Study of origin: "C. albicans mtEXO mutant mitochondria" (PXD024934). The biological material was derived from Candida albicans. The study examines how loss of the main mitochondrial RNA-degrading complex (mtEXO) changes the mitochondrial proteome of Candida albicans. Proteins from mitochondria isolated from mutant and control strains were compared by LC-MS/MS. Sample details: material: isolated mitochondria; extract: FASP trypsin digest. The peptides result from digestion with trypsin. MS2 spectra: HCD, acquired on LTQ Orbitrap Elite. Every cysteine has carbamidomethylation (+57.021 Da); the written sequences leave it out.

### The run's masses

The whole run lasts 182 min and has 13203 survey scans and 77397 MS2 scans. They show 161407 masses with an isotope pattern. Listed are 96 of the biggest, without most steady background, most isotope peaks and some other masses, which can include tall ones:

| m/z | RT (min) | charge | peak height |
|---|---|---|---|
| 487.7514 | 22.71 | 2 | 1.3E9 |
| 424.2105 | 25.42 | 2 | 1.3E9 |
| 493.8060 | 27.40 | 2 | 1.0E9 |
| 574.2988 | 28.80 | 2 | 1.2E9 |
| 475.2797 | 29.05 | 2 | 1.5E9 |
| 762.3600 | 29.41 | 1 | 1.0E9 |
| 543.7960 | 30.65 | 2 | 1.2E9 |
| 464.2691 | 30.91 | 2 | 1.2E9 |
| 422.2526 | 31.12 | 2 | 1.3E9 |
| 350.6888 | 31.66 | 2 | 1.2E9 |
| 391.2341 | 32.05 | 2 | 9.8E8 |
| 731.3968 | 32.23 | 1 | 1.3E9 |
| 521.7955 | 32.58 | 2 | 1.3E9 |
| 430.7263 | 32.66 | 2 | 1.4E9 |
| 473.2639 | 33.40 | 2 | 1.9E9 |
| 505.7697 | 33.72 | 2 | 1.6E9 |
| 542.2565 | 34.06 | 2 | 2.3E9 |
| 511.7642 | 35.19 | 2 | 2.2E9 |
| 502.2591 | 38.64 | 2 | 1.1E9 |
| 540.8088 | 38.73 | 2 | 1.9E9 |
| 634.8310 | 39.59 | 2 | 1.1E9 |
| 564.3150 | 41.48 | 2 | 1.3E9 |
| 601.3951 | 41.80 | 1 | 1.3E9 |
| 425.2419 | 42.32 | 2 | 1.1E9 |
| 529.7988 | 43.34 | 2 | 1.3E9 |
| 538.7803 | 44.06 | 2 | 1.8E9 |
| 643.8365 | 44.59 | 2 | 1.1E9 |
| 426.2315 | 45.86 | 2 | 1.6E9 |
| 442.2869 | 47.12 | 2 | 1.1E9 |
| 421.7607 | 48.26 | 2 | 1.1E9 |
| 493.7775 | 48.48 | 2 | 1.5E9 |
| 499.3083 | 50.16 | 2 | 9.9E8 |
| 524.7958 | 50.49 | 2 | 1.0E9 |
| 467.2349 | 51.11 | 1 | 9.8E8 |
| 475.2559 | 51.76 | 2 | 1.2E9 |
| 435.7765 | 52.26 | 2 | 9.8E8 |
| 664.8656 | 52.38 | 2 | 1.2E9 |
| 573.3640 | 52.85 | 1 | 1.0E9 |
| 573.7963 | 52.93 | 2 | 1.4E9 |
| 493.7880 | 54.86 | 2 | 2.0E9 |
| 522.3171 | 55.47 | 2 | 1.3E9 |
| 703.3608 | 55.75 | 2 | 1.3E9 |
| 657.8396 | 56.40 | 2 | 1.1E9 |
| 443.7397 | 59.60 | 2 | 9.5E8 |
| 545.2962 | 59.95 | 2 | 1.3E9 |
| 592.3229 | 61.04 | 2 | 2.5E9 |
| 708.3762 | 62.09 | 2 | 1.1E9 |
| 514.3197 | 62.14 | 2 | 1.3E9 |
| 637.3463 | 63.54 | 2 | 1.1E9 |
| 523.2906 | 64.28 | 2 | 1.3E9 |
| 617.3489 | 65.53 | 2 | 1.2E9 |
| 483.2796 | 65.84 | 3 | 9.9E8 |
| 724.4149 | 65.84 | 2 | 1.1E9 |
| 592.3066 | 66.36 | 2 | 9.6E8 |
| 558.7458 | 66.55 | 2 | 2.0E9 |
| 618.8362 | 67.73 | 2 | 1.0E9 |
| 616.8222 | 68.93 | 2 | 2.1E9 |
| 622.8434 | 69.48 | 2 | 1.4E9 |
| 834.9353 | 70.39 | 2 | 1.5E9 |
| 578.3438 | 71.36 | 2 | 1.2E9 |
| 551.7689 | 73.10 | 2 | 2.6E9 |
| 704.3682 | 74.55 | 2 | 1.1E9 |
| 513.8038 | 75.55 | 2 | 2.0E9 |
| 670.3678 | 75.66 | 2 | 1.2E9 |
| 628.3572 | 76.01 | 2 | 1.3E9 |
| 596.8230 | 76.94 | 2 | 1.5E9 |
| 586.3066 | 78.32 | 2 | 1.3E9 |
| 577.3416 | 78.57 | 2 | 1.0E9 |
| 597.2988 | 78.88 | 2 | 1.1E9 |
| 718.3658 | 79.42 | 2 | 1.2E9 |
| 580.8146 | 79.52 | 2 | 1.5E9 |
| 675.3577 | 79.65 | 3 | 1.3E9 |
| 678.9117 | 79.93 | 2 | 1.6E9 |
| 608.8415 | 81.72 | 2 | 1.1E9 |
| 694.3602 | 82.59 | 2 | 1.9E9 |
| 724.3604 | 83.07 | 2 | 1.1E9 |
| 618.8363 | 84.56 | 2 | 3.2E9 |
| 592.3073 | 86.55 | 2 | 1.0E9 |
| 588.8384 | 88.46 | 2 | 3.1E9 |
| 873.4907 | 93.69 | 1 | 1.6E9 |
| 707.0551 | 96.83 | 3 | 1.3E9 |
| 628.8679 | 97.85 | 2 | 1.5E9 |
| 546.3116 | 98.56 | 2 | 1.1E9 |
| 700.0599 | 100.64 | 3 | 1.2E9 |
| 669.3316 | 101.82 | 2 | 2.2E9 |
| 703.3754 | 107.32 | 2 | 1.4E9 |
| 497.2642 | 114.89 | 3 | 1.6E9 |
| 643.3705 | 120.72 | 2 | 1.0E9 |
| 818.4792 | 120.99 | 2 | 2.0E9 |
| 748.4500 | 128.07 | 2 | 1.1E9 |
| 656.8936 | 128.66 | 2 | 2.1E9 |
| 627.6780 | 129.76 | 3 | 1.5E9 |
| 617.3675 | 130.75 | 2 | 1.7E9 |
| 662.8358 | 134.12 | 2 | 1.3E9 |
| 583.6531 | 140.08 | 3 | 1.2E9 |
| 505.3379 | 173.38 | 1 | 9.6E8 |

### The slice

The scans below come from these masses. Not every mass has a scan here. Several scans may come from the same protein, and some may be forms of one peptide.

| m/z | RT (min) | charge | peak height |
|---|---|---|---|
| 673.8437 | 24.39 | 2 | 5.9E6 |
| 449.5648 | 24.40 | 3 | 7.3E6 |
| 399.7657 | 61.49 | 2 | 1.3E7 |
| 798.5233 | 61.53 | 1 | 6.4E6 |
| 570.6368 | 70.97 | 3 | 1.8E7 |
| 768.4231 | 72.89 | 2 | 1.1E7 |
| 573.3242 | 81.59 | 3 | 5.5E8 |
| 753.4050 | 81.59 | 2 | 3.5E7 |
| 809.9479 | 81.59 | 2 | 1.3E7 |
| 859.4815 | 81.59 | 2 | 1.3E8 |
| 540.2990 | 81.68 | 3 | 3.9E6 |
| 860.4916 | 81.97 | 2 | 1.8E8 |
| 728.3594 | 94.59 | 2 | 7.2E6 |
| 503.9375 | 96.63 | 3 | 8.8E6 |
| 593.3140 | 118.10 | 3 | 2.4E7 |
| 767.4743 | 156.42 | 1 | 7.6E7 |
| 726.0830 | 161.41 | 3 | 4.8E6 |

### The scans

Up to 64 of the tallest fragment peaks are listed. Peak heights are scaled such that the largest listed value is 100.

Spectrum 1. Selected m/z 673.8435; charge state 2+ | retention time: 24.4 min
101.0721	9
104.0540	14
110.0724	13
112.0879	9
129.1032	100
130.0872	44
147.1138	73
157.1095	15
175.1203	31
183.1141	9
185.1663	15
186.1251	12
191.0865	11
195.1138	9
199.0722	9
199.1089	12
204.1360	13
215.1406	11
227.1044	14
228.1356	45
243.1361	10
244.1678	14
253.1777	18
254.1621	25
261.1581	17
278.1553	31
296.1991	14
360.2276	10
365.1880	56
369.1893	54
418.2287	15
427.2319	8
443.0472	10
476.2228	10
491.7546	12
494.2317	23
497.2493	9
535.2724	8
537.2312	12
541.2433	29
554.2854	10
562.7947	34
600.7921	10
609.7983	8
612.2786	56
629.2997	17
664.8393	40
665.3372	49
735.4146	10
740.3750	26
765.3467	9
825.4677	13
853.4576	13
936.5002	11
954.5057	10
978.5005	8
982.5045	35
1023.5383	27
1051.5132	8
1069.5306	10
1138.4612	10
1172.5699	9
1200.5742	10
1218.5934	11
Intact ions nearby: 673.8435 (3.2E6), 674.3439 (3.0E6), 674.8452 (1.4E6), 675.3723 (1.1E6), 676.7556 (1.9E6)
Matched peaks: {"Imm-Q": 101.0721, "Imm-M": 104.0540, "Imm-R-NH3": 112.0879, "y1-H2O": 129.1032, "y1-NH3": 130.0872, "y1": 147.1138, "int(IE-CO)": 215.1406, "int(IE)": 243.1361, "b2": 254.1621, "y2": 278.1553, "y3": 365.1880, "b3": 369.1893, "b7-H2O 2+": 418.2287, "b7 2+": 427.2319, "y4-H2O": 476.2228, "b8 2+": 491.7546, "y4": 494.2317, "b4": 497.2493, "b9 2+": 535.2724, "b10 2+": 600.7921, "b5": 612.2786, "p-H2O 2+": 664.8393, "p-NH3 2+": 665.3372, "y6": 735.4146, "b6": 740.3750, "a7": 825.4677, "b7": 853.4576, "a8": 954.5057, "y8": 978.5005, "b8": 982.5045, "b9": 1069.5306, "y10-H2O": 1172.5699, "b10": 1200.5742}
Candidates:
* RPDQDKIESMK (confidence 0.99)
From: Protein MAM3 (CAALFM_C305410WA, A0A1D8PK91)

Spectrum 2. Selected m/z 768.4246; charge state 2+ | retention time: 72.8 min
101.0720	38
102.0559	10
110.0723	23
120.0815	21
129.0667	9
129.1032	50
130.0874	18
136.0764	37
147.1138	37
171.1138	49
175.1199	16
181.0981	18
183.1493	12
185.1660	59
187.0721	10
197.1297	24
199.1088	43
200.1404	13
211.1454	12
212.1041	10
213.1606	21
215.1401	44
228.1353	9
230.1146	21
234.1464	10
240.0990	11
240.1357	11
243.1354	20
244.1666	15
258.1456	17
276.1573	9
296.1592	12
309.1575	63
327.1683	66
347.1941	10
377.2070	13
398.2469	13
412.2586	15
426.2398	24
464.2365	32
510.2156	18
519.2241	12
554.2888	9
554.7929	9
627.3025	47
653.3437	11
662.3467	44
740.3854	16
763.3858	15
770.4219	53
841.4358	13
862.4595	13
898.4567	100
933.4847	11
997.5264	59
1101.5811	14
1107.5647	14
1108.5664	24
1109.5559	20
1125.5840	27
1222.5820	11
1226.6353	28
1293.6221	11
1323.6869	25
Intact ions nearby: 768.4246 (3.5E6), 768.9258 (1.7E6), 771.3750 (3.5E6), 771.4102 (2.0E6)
Matched peaks: {"Imm-Q": 101.0720, "Imm-E": 102.0559, "y1-H2O": 129.1032, "y1-NH3": 130.0874, "Imm-Y": 136.0764, "y1": 147.1138, "int(PT-CO)": 171.1138, "int(PT-H2O)": 181.0981, "a2": 185.1660, "int(VP)": 197.1297, "int(PT)": 199.1088, "int(QV-CO)": 200.1404, "int(TQ-H2O)": 212.1041, "b2": 213.1606, "int(TI)": 215.1401, "int(QV)": 228.1353, "int(TQ)": 230.1146, "y2-H2O": 258.1456, "y2": 276.1573, "int(PTQ-H2O)": 309.1575, "int(PTQ)": 327.1683, "y3": 377.2070, "int(VPTQ)": 426.2398, "y4": 464.2365, "y10-H2O 2+": 554.2888, "y10-H2O 2+ 13C": 554.7929, "y5": 627.3025, "y12-H2O 2+": 653.3437, "y12 2+": 662.3467, "y6": 740.3854, "y7": 841.4358, "y8": 898.4567, "y9": 997.5264, "y10-H2O": 1107.5647, "y10-NH3": 1108.5664, "y10": 1125.5840, "y11": 1226.6353, "y12": 1323.6869}
Candidates:
* LVPTQVGTIYSTEK (confidence 0.99)
From: Protein MAM3 (CAALFM_C305410WA, A0A1D8PK91)

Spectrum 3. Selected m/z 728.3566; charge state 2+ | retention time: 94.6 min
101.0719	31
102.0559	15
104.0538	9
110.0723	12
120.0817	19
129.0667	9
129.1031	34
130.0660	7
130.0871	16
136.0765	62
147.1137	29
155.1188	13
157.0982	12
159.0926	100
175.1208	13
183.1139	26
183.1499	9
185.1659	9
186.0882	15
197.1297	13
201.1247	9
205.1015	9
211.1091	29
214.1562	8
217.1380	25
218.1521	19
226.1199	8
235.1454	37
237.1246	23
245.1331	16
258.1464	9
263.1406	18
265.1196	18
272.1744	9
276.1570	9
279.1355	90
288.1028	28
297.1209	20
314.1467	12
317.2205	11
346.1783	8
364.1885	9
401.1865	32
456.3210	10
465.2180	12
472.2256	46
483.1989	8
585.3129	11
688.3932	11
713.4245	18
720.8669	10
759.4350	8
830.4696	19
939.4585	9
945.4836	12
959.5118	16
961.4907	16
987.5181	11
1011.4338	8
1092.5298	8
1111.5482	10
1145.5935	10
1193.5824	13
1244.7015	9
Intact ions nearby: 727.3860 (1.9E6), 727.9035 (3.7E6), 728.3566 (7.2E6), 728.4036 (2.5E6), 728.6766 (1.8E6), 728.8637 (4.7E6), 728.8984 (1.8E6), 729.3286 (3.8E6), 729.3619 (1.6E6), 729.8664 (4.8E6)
Matched peaks: {"Imm-E": 102.0559, "Imm-M": 104.0538, "y1-H2O": 129.1031, "y1-NH3": 130.0871, "Imm-Y": 136.0765, "y1": 147.1137, "a2": 235.1454, "b2-H2O": 245.1331, "y2-H2O": 258.1464, "b2": 263.1406, "y2": 276.1570, "b3-H2O": 346.1783, "b3": 364.1885, "y6": 688.3932, "y9": 961.4907, "y10": 1092.5298, "y11": 1193.5824}
Candidates:
* VYTMSADALLDEK (confidence 0.99)
From: Protein MAM3 (CAALFM_C305410WA, A0A1D8PK91)

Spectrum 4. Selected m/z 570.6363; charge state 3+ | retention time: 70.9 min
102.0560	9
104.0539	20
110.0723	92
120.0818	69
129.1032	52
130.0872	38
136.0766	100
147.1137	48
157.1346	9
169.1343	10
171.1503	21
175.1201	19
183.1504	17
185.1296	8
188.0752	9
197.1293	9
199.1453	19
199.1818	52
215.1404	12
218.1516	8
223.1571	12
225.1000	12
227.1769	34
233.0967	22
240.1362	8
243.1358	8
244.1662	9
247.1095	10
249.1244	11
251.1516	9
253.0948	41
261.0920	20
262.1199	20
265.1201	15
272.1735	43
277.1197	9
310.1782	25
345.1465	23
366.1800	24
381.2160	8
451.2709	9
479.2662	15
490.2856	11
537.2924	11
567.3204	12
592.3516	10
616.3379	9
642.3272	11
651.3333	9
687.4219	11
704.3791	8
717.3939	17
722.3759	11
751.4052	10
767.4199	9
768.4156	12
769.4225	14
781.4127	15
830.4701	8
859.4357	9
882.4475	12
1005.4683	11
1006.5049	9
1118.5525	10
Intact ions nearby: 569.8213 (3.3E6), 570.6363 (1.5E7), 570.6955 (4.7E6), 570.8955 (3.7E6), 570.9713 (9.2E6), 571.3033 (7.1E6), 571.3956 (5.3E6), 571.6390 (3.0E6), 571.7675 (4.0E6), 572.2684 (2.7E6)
Matched peaks: {"Imm-E": 102.0560, "Imm-H": 110.0723, "y1-H2O": 129.1032, "y1-NH3": 130.0872, "Imm-Y": 136.0766, "y1": 147.1137, "a2": 199.1818, "int(HI-CO)": 223.1571, "int(DH-CO)": 225.1000, "b2": 227.1769, "b4 2+": 240.1362, "int(HI)": 251.1516, "int(DH)": 253.0948, "y2": 310.1782, "int(LDH)": 366.1800, "a4": 451.2709, "b4": 479.2662, "y5": 567.3204, "b5": 592.3516, "b12-H2O 2+": 642.3272, "b12 2+": 651.3333, "b6-H2O": 687.4219, "y6": 704.3791, "y9": 1005.4683, "y10": 1118.5525}
Candidates:
* LLDHILGEDHGTVYK (confidence 0.99)
From: Protein MAM3 (CAALFM_C305410WA, A0A1D8PK91)

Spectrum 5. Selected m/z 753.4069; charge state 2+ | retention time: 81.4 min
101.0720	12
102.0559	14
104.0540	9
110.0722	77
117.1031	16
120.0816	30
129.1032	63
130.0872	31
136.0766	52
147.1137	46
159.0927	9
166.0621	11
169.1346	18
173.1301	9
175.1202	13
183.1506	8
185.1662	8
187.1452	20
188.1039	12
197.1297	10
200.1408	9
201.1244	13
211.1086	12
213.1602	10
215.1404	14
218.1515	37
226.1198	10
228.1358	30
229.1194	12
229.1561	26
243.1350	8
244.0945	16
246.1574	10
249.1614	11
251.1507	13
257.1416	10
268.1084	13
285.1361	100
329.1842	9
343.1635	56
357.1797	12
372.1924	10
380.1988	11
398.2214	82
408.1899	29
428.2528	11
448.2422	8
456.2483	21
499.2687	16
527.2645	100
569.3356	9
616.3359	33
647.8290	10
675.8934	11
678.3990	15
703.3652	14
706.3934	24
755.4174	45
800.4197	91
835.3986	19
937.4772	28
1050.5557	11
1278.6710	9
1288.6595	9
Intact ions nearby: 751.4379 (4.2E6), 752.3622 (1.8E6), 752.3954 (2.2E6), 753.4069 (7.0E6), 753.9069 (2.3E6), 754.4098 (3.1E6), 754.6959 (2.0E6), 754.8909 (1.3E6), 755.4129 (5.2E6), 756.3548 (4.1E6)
Matched peaks: {"Imm-Q": 101.0720, "Imm-E": 102.0559, "Imm-H": 110.0722, "y1-H2O": 129.1032, "y1-NH3": 130.0872, "y1": 147.1137, "a2": 200.1408, "y2-NH3": 201.1244, "b2-NH3": 211.1086, "y2": 218.1515, "b2": 228.1358, "y3-H2O": 329.1842, "b3": 343.1635, "int(QDL)": 357.1797, "a4": 428.2528, "y4": 448.2422, "b4": 456.2483, "b5": 569.3356, "y6": 616.3359, "a6": 678.3990, "y7": 703.3652, "b6": 706.3934, "y8": 800.4197, "y9": 937.4772, "y10": 1050.5557, "y12": 1278.6710, "b12": 1288.6595}
Candidates:
* VQDLLHPSPATEAK (confidence 0.99)
From: Small ribosomal subunit protein eS27 (RPS27, A0A1D8PTI7)

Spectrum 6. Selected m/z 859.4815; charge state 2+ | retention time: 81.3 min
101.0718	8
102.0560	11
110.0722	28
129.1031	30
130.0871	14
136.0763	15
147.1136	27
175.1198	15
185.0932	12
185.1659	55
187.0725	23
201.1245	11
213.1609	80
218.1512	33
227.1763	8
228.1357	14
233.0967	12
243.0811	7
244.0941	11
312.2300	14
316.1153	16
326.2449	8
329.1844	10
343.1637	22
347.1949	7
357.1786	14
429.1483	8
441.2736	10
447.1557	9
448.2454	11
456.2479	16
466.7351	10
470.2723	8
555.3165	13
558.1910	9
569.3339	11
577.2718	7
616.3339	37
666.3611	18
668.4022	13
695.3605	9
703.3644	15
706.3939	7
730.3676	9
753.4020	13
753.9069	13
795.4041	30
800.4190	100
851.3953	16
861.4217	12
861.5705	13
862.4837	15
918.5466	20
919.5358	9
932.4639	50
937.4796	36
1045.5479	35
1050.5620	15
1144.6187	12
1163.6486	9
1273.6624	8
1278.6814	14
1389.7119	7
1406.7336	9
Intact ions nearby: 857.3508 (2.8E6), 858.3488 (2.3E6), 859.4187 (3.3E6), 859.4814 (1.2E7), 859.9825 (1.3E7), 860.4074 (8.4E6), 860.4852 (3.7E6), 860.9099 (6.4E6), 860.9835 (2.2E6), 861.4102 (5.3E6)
Against scan 5, this peptide measures about 212.15 Da heavier. The two peak together, so the shorter may have broken off the longer in the ion source. Recurring here: scan 5's y2, y4, y6, y7, y8, y9, y10 and y12. Moved by the same mass: that scan's b3 to 555.3165 (b5 here), b4 to 668.4022 (b6 here), b6 to 918.5466 (b8 here).
Matched peaks: {"Imm-Q": 101.0718, "Imm-E": 102.0560, "Imm-H": 110.0722, "y1-H2O": 129.1031, "y1-NH3": 130.0871, "y1": 147.1136, "int(PS)": 185.0932, "a2": 185.1659, "y2-NH3": 201.1245, "b2": 213.1609, "y2": 218.1512, "int(LL)": 227.1763, "int(VQ)": 228.1357, "int(QD)": 244.0941, "b3": 312.2300, "y3-H2O": 329.1844, "int(VQD)": 343.1637, "y3": 347.1949, "int(QDL)": 357.1786, "y4": 448.2454, "int(LVQD)": 456.2479, "b5": 555.3165, "y6": 616.3339, "b6": 668.4022, "y13-NH3 2+": 695.3605, "y7": 703.3644, "y14 2+": 753.4020, "y14 2+ 13C": 753.9069, "y8": 800.4190, "b8": 918.5466, "y9": 937.4796, "y10": 1050.5620, "y11": 1163.6486, "y12": 1278.6814, "y13-NH3": 1389.7119, "y13": 1406.7336}
Candidates:
* VLVQDLLHPSPATEAK (confidence 0.99)
From: Small ribosomal subunit protein eS27 (RPS27, A0A1D8PTI7)
Probably mixed in: EMGEEVLHEYTQVR, 2+, precursor 860.41. Ions: y1 175.1198, b4 447.1557, y5 666.3611, y6 795.4041, y7 932.4639, y8 1045.5479, y9 1144.6187, y10 1273.6624

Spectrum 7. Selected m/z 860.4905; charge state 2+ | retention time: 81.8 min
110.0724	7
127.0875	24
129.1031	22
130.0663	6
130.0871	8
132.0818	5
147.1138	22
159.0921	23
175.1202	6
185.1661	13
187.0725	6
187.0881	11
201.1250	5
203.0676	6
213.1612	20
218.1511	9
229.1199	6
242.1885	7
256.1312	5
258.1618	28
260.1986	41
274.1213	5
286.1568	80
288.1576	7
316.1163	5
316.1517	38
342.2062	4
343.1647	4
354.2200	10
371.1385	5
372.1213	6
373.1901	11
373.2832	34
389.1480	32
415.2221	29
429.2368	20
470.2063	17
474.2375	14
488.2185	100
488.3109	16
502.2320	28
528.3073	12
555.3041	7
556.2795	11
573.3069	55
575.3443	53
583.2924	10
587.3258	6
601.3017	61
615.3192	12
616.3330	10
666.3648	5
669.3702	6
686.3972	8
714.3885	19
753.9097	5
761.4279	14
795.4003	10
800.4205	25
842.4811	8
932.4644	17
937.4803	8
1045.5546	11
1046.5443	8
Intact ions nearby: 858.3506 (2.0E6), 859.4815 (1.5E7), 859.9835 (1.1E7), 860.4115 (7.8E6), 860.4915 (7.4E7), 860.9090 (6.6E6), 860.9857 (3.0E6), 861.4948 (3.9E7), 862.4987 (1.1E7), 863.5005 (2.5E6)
Matched peaks: {"Imm-H": 110.0724, "y1-H2O": 129.1031, "y1-NH3": 130.0871, "y1": 147.1138, "a2": 185.1661, "y2-NH3": 201.1250, "b2": 213.1612, "y2": 218.1511, "y6": 616.3330, "y8": 800.4205, "y9": 937.4803}
Candidates:
* VLVQDLLHPSPATEAK with an M+2 precursor (confidence 0.80)
From: Small ribosomal subunit protein eS27 (RPS27, A0A1D8PTI7), if the peptide is right

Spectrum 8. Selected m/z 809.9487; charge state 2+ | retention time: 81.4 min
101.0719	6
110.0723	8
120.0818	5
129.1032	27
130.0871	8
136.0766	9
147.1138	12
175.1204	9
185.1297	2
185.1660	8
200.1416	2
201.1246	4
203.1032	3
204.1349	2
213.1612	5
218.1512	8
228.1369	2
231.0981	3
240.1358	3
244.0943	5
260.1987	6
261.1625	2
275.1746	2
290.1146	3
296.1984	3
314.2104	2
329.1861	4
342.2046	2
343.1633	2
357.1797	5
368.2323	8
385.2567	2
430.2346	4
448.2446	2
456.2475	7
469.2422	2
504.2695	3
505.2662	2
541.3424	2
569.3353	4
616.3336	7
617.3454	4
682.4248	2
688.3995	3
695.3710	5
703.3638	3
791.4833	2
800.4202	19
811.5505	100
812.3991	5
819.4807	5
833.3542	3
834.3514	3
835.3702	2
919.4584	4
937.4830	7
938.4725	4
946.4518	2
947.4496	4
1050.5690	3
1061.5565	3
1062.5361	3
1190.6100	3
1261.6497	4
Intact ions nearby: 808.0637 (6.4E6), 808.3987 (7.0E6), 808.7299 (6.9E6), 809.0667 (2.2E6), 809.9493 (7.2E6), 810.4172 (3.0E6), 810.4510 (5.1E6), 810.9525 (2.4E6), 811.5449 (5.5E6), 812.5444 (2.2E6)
Compared with scan 6, this peptide measures about 99.07 Da lighter. The two peak together, so the shorter may have broken off the longer in the ion source. Recurring here: that scan's y1, y2, y4, y6, y7, y8, y9 and y10. Shifted by that mass: scan 6's b3 to 213.1612 (b2 here), b5 to 456.2475 (b4 here), b6 to 569.3353 (b5 here), b8 to 819.4807 (b7 here).
Matched peaks: {"Imm-Q": 101.0719, "Imm-H": 110.0723, "y1-H2O": 129.1032, "y1-NH3": 130.0871, "y1": 147.1138, "a2": 185.1660, "y2-H2O": 200.1416, "y2-NH3": 201.1246, "b2": 213.1612, "y2": 218.1512, "y3-H2O": 329.1861, "int(DLL)": 342.2046, "int(VQD)": 343.1633, "int(QDL)": 357.1797, "y4-H2O": 430.2346, "y4": 448.2446, "b4": 456.2475, "y9 2+": 469.2422, "b5": 569.3353, "y6": 616.3336, "b6": 682.4248, "y13-NH3 2+": 695.3710, "y7": 703.3638, "a7": 791.4833, "y8": 800.4202, "b7": 819.4807, "y9-H2O": 919.4584, "y9": 937.4830, "y10": 1050.5690, "y12-NH3": 1261.6497}
Candidates:
* LVQDLLHPSPATEAK (confidence 0.99)
From: Small ribosomal subunit protein eS27 (RPS27, A0A1D8PTI7)

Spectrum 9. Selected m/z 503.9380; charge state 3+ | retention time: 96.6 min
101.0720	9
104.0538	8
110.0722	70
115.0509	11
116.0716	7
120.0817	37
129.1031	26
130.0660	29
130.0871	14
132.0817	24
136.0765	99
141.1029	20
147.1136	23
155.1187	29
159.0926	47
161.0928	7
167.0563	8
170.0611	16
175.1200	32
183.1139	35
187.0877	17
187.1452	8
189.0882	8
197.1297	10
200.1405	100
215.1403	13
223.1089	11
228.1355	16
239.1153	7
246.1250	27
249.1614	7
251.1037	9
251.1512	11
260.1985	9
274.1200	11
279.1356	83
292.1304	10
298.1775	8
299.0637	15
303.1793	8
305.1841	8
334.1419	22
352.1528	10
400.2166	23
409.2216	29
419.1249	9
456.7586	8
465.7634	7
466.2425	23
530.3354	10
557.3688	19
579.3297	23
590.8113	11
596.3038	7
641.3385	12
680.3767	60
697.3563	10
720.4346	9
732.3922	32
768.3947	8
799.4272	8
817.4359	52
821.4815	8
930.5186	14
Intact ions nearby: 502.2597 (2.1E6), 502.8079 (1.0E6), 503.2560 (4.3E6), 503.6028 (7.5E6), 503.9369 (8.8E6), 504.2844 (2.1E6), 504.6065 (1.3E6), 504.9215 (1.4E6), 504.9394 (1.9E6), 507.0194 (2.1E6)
Matched peaks: {"Imm-Q": 101.0720, "Imm-H": 110.0722, "Imm-Y": 136.0765, "int(TS-CO)": 161.0928, "y1": 175.1200, "int(LT-CO)": 187.1452, "int(TS)": 189.0882, "int(LT-H2O)": 197.1297, "a2": 200.1405, "int(LT)": 215.1403, "int(SY-CO)": 223.1089, "b2": 228.1355, "int(HT)": 239.1153, "int(SY)": 251.1037, "int(LH)": 251.1512, "int(YQ)": 292.1304, "y2": 303.1793, "int(TSY-H2O)": 334.1419, "int(TSY)": 352.1528, "y6-H2O 2+": 400.2166, "y6 2+": 409.2216, "y7-H2O 2+": 456.7586, "y7 2+": 465.7634, "y3": 466.2425, "y4": 579.3297, "y9 2+": 590.8113, "y10 2+": 641.3385, "y5": 680.3767, "y6-H2O": 799.4272, "y6": 817.4359, "y7": 930.5186}
Candidates:
* NLTSYLHTLYQR with an M+1 precursor (confidence 0.99)
From: Protein MAM3 (CAALFM_C305410WA, A0A1D8PK91)

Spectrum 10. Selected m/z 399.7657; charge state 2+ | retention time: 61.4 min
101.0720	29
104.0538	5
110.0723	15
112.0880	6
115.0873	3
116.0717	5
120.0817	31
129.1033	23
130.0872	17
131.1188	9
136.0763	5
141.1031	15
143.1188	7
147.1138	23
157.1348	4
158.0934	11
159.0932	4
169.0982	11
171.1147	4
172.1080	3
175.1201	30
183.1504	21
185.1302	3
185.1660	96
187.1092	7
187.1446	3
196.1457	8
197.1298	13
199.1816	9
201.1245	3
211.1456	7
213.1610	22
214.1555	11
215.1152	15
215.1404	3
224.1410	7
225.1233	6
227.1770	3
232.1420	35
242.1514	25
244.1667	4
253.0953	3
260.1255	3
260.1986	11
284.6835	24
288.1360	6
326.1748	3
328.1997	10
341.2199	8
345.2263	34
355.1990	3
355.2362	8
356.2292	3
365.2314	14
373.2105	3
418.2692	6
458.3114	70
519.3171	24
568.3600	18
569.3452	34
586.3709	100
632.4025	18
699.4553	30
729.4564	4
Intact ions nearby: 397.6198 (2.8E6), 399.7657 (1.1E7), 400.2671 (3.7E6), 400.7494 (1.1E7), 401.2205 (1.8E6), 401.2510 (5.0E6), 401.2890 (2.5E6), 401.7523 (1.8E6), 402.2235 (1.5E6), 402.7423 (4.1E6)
Matched peaks: {"Imm-Q": 101.0720, "Imm-R-NH3": 112.0880, "int(IG-CO)": 143.1188, "y1-NH3": 158.0934, "int(IG)": 171.1147, "y1": 175.1201, "a2": 185.1660, "int(LI-CO)": 199.1816, "b2": 213.1610, "int(LQ-CO)": 214.1555, "y2-NH3": 215.1152, "int(LI)": 227.1770, "y2": 232.1420, "int(LQ)": 242.1514, "y3-NH3": 328.1997, "b3": 341.2199, "y3": 345.2263, "int(LQL)": 355.2362, "y4": 458.3114, "y5-NH3": 569.3452, "y5": 586.3709, "y6": 699.4553}
Candidates:
* VLQLIGR (confidence 0.99)
From: Protein MAM3 (CAALFM_C305410WA, A0A1D8PK91)

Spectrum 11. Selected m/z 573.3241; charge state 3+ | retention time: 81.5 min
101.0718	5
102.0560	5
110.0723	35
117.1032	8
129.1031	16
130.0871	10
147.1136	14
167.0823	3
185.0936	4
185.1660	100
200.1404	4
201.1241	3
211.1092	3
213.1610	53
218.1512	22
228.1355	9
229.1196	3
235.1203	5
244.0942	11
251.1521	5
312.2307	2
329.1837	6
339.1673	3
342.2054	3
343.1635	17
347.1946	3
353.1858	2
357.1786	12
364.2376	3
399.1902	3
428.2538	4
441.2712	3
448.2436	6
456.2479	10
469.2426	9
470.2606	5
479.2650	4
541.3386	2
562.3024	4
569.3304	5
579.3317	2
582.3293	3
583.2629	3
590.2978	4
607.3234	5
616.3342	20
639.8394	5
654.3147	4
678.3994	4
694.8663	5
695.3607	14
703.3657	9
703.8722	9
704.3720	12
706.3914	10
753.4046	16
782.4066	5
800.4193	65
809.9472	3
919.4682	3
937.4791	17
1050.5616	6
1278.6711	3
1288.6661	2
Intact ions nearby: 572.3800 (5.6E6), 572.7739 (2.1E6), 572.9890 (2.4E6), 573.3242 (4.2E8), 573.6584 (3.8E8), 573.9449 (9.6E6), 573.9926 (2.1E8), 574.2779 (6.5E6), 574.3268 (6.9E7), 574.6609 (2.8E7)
Same neutral mass as scan 6, at another charge and at about the same time. The peaks in common include that scan's y4, y6, y7, y8, y9, y10, y12 and y14 2+.
Matched peaks: {"Imm-Q": 101.0718, "Imm-E": 102.0560, "Imm-H": 110.0723, "y1-H2O": 129.1031, "y1-NH3": 130.0871, "y1": 147.1136, "int(PS-H2O)": 167.0823, "int(PS)": 185.0936, "a2": 185.1660, "y2-H2O": 200.1404, "y2-NH3": 201.1241, "b2": 213.1610, "y2": 218.1512, "int(VQ)": 228.1355, "int(DL)": 229.1196, "int(HP)": 235.1203, "int(QD)": 244.0942, "int(LH)": 251.1521, "b3": 312.2307, "y3-H2O": 329.1837, "int(DLL)": 342.2054, "int(VQD)": 343.1635, "y3": 347.1946, "int(PSPA)": 353.1858, "int(QDL)": 357.1786, "int(LLH)": 364.2376, "int(PATE)": 399.1902, "y4": 448.2436, "int(LVQD)": 456.2479, "y9 2+": 469.2426, "int(QDLL)": 470.2606, "int(DLLH)": 479.2650, "y11 2+": 582.3293, "y6": 616.3342, "y12 2+": 639.8394, "y13-H2O 2+": 694.8663, "y13-NH3 2+": 695.3607, "y7": 703.3657, "y13 2+": 703.8722, "y13 2+ 13C": 704.3720, "y14 2+": 753.4046, "y8-H2O": 782.4066, "y8": 800.4193, "y15 2+": 809.9472, "y9-H2O": 919.4682, "y9": 937.4791, "y10": 1050.5616, "y12": 1278.6711}
Candidates:
* VLVQDLLHPSPATEAK (confidence 0.99)
From: Small ribosomal subunit protein eS27 (RPS27, A0A1D8PTI7)

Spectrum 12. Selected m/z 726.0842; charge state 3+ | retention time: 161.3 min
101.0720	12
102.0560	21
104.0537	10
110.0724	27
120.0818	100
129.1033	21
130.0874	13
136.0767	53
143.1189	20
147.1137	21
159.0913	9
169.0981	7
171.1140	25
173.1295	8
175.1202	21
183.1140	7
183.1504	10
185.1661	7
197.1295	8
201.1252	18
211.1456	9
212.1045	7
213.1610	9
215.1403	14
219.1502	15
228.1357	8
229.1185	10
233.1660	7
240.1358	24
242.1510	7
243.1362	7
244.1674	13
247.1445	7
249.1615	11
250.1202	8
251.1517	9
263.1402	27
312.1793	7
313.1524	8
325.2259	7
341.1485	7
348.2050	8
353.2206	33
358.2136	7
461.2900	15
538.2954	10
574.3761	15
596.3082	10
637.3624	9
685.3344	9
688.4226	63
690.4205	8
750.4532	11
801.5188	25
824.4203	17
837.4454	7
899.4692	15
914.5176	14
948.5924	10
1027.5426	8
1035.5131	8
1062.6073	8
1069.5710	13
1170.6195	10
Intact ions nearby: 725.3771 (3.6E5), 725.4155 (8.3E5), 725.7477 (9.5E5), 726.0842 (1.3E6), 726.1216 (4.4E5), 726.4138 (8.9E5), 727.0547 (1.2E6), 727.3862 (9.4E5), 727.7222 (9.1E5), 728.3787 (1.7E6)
Matched peaks: {"Imm-E": 102.0560, "Imm-M": 104.0537, "Imm-H": 110.0724, "Imm-F": 120.0818, "y1": 175.1202, "a2": 183.1504, "b2": 211.1456, "int(PTN)": 313.1524, "int(PNE)": 341.1485, "int(PIH)": 348.2050, "b4": 461.2900, "b5": 574.3761, "y6": 688.4226, "b8": 914.5176}
Candidates:
* IPIHLPNEPTNFIGMLLVR with an M+2 precursor (confidence 0.90)
From: Protein MAM3 (CAALFM_C305410WA, A0A1D8PK91)

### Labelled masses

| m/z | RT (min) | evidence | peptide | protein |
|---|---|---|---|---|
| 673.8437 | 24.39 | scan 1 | RPDQDKIESMK | Protein MAM3 (A0A1D8PK91) |
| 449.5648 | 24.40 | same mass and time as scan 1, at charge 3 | RPDQDKIESMK | Protein MAM3 (A0A1D8PK91) |
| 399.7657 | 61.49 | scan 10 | VLQLIGR | Protein MAM3 (A0A1D8PK91) |
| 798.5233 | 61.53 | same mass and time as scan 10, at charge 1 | VLQLIGR | Protein MAM3 (A0A1D8PK91) |
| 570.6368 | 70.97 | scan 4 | LLDHILGEDHGTVYK | Protein MAM3 (A0A1D8PK91) |
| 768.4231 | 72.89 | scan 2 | LVPTQVGTIYSTEK | Protein MAM3 (A0A1D8PK91) |
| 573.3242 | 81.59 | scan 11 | VLVQDLLHPSPATEAK | RPS27 |
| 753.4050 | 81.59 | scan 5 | VQDLLHPSPATEAK | RPS27 |
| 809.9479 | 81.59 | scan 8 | LVQDLLHPSPATEAK | RPS27 |
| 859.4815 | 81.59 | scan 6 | VLVQDLLHPSPATEAK | RPS27 |
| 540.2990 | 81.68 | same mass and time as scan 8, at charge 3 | LVQDLLHPSPATEAK | RPS27 |
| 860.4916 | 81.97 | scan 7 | VLVQDLLHPSPATEAK with an M+2 precursor (uncertain) | RPS27, if the peptide is right |
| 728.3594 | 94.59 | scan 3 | VYTMSADALLDEK | Protein MAM3 (A0A1D8PK91) |
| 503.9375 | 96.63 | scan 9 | NLTSYLHTLYQR with an M+1 precursor | Protein MAM3 (A0A1D8PK91) |
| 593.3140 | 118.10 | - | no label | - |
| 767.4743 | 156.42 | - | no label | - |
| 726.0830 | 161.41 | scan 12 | IPIHLPNEPTNFIGMLLVR with an M+2 precursor | Protein MAM3 (A0A1D8PK91) |

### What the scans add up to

- Scans 1, 2, 3, 4, 9, 10 and 12: 7 peptides of Protein MAM3 (CAALFM_C305410WA, A0A1D8PK91). These scans cover residues 127-133, 219-233, 281-293, 306-324, 425-436, 542-552 and 559-572 of its 780 residues.
- Scans 5, 6, 8 and 11: 3 peptides of Small ribosomal subunit protein eS27 (RPS27, A0A1D8PTI7). These scans cover residues 2-17 of its 82 residues. Scan 7 may belong here too.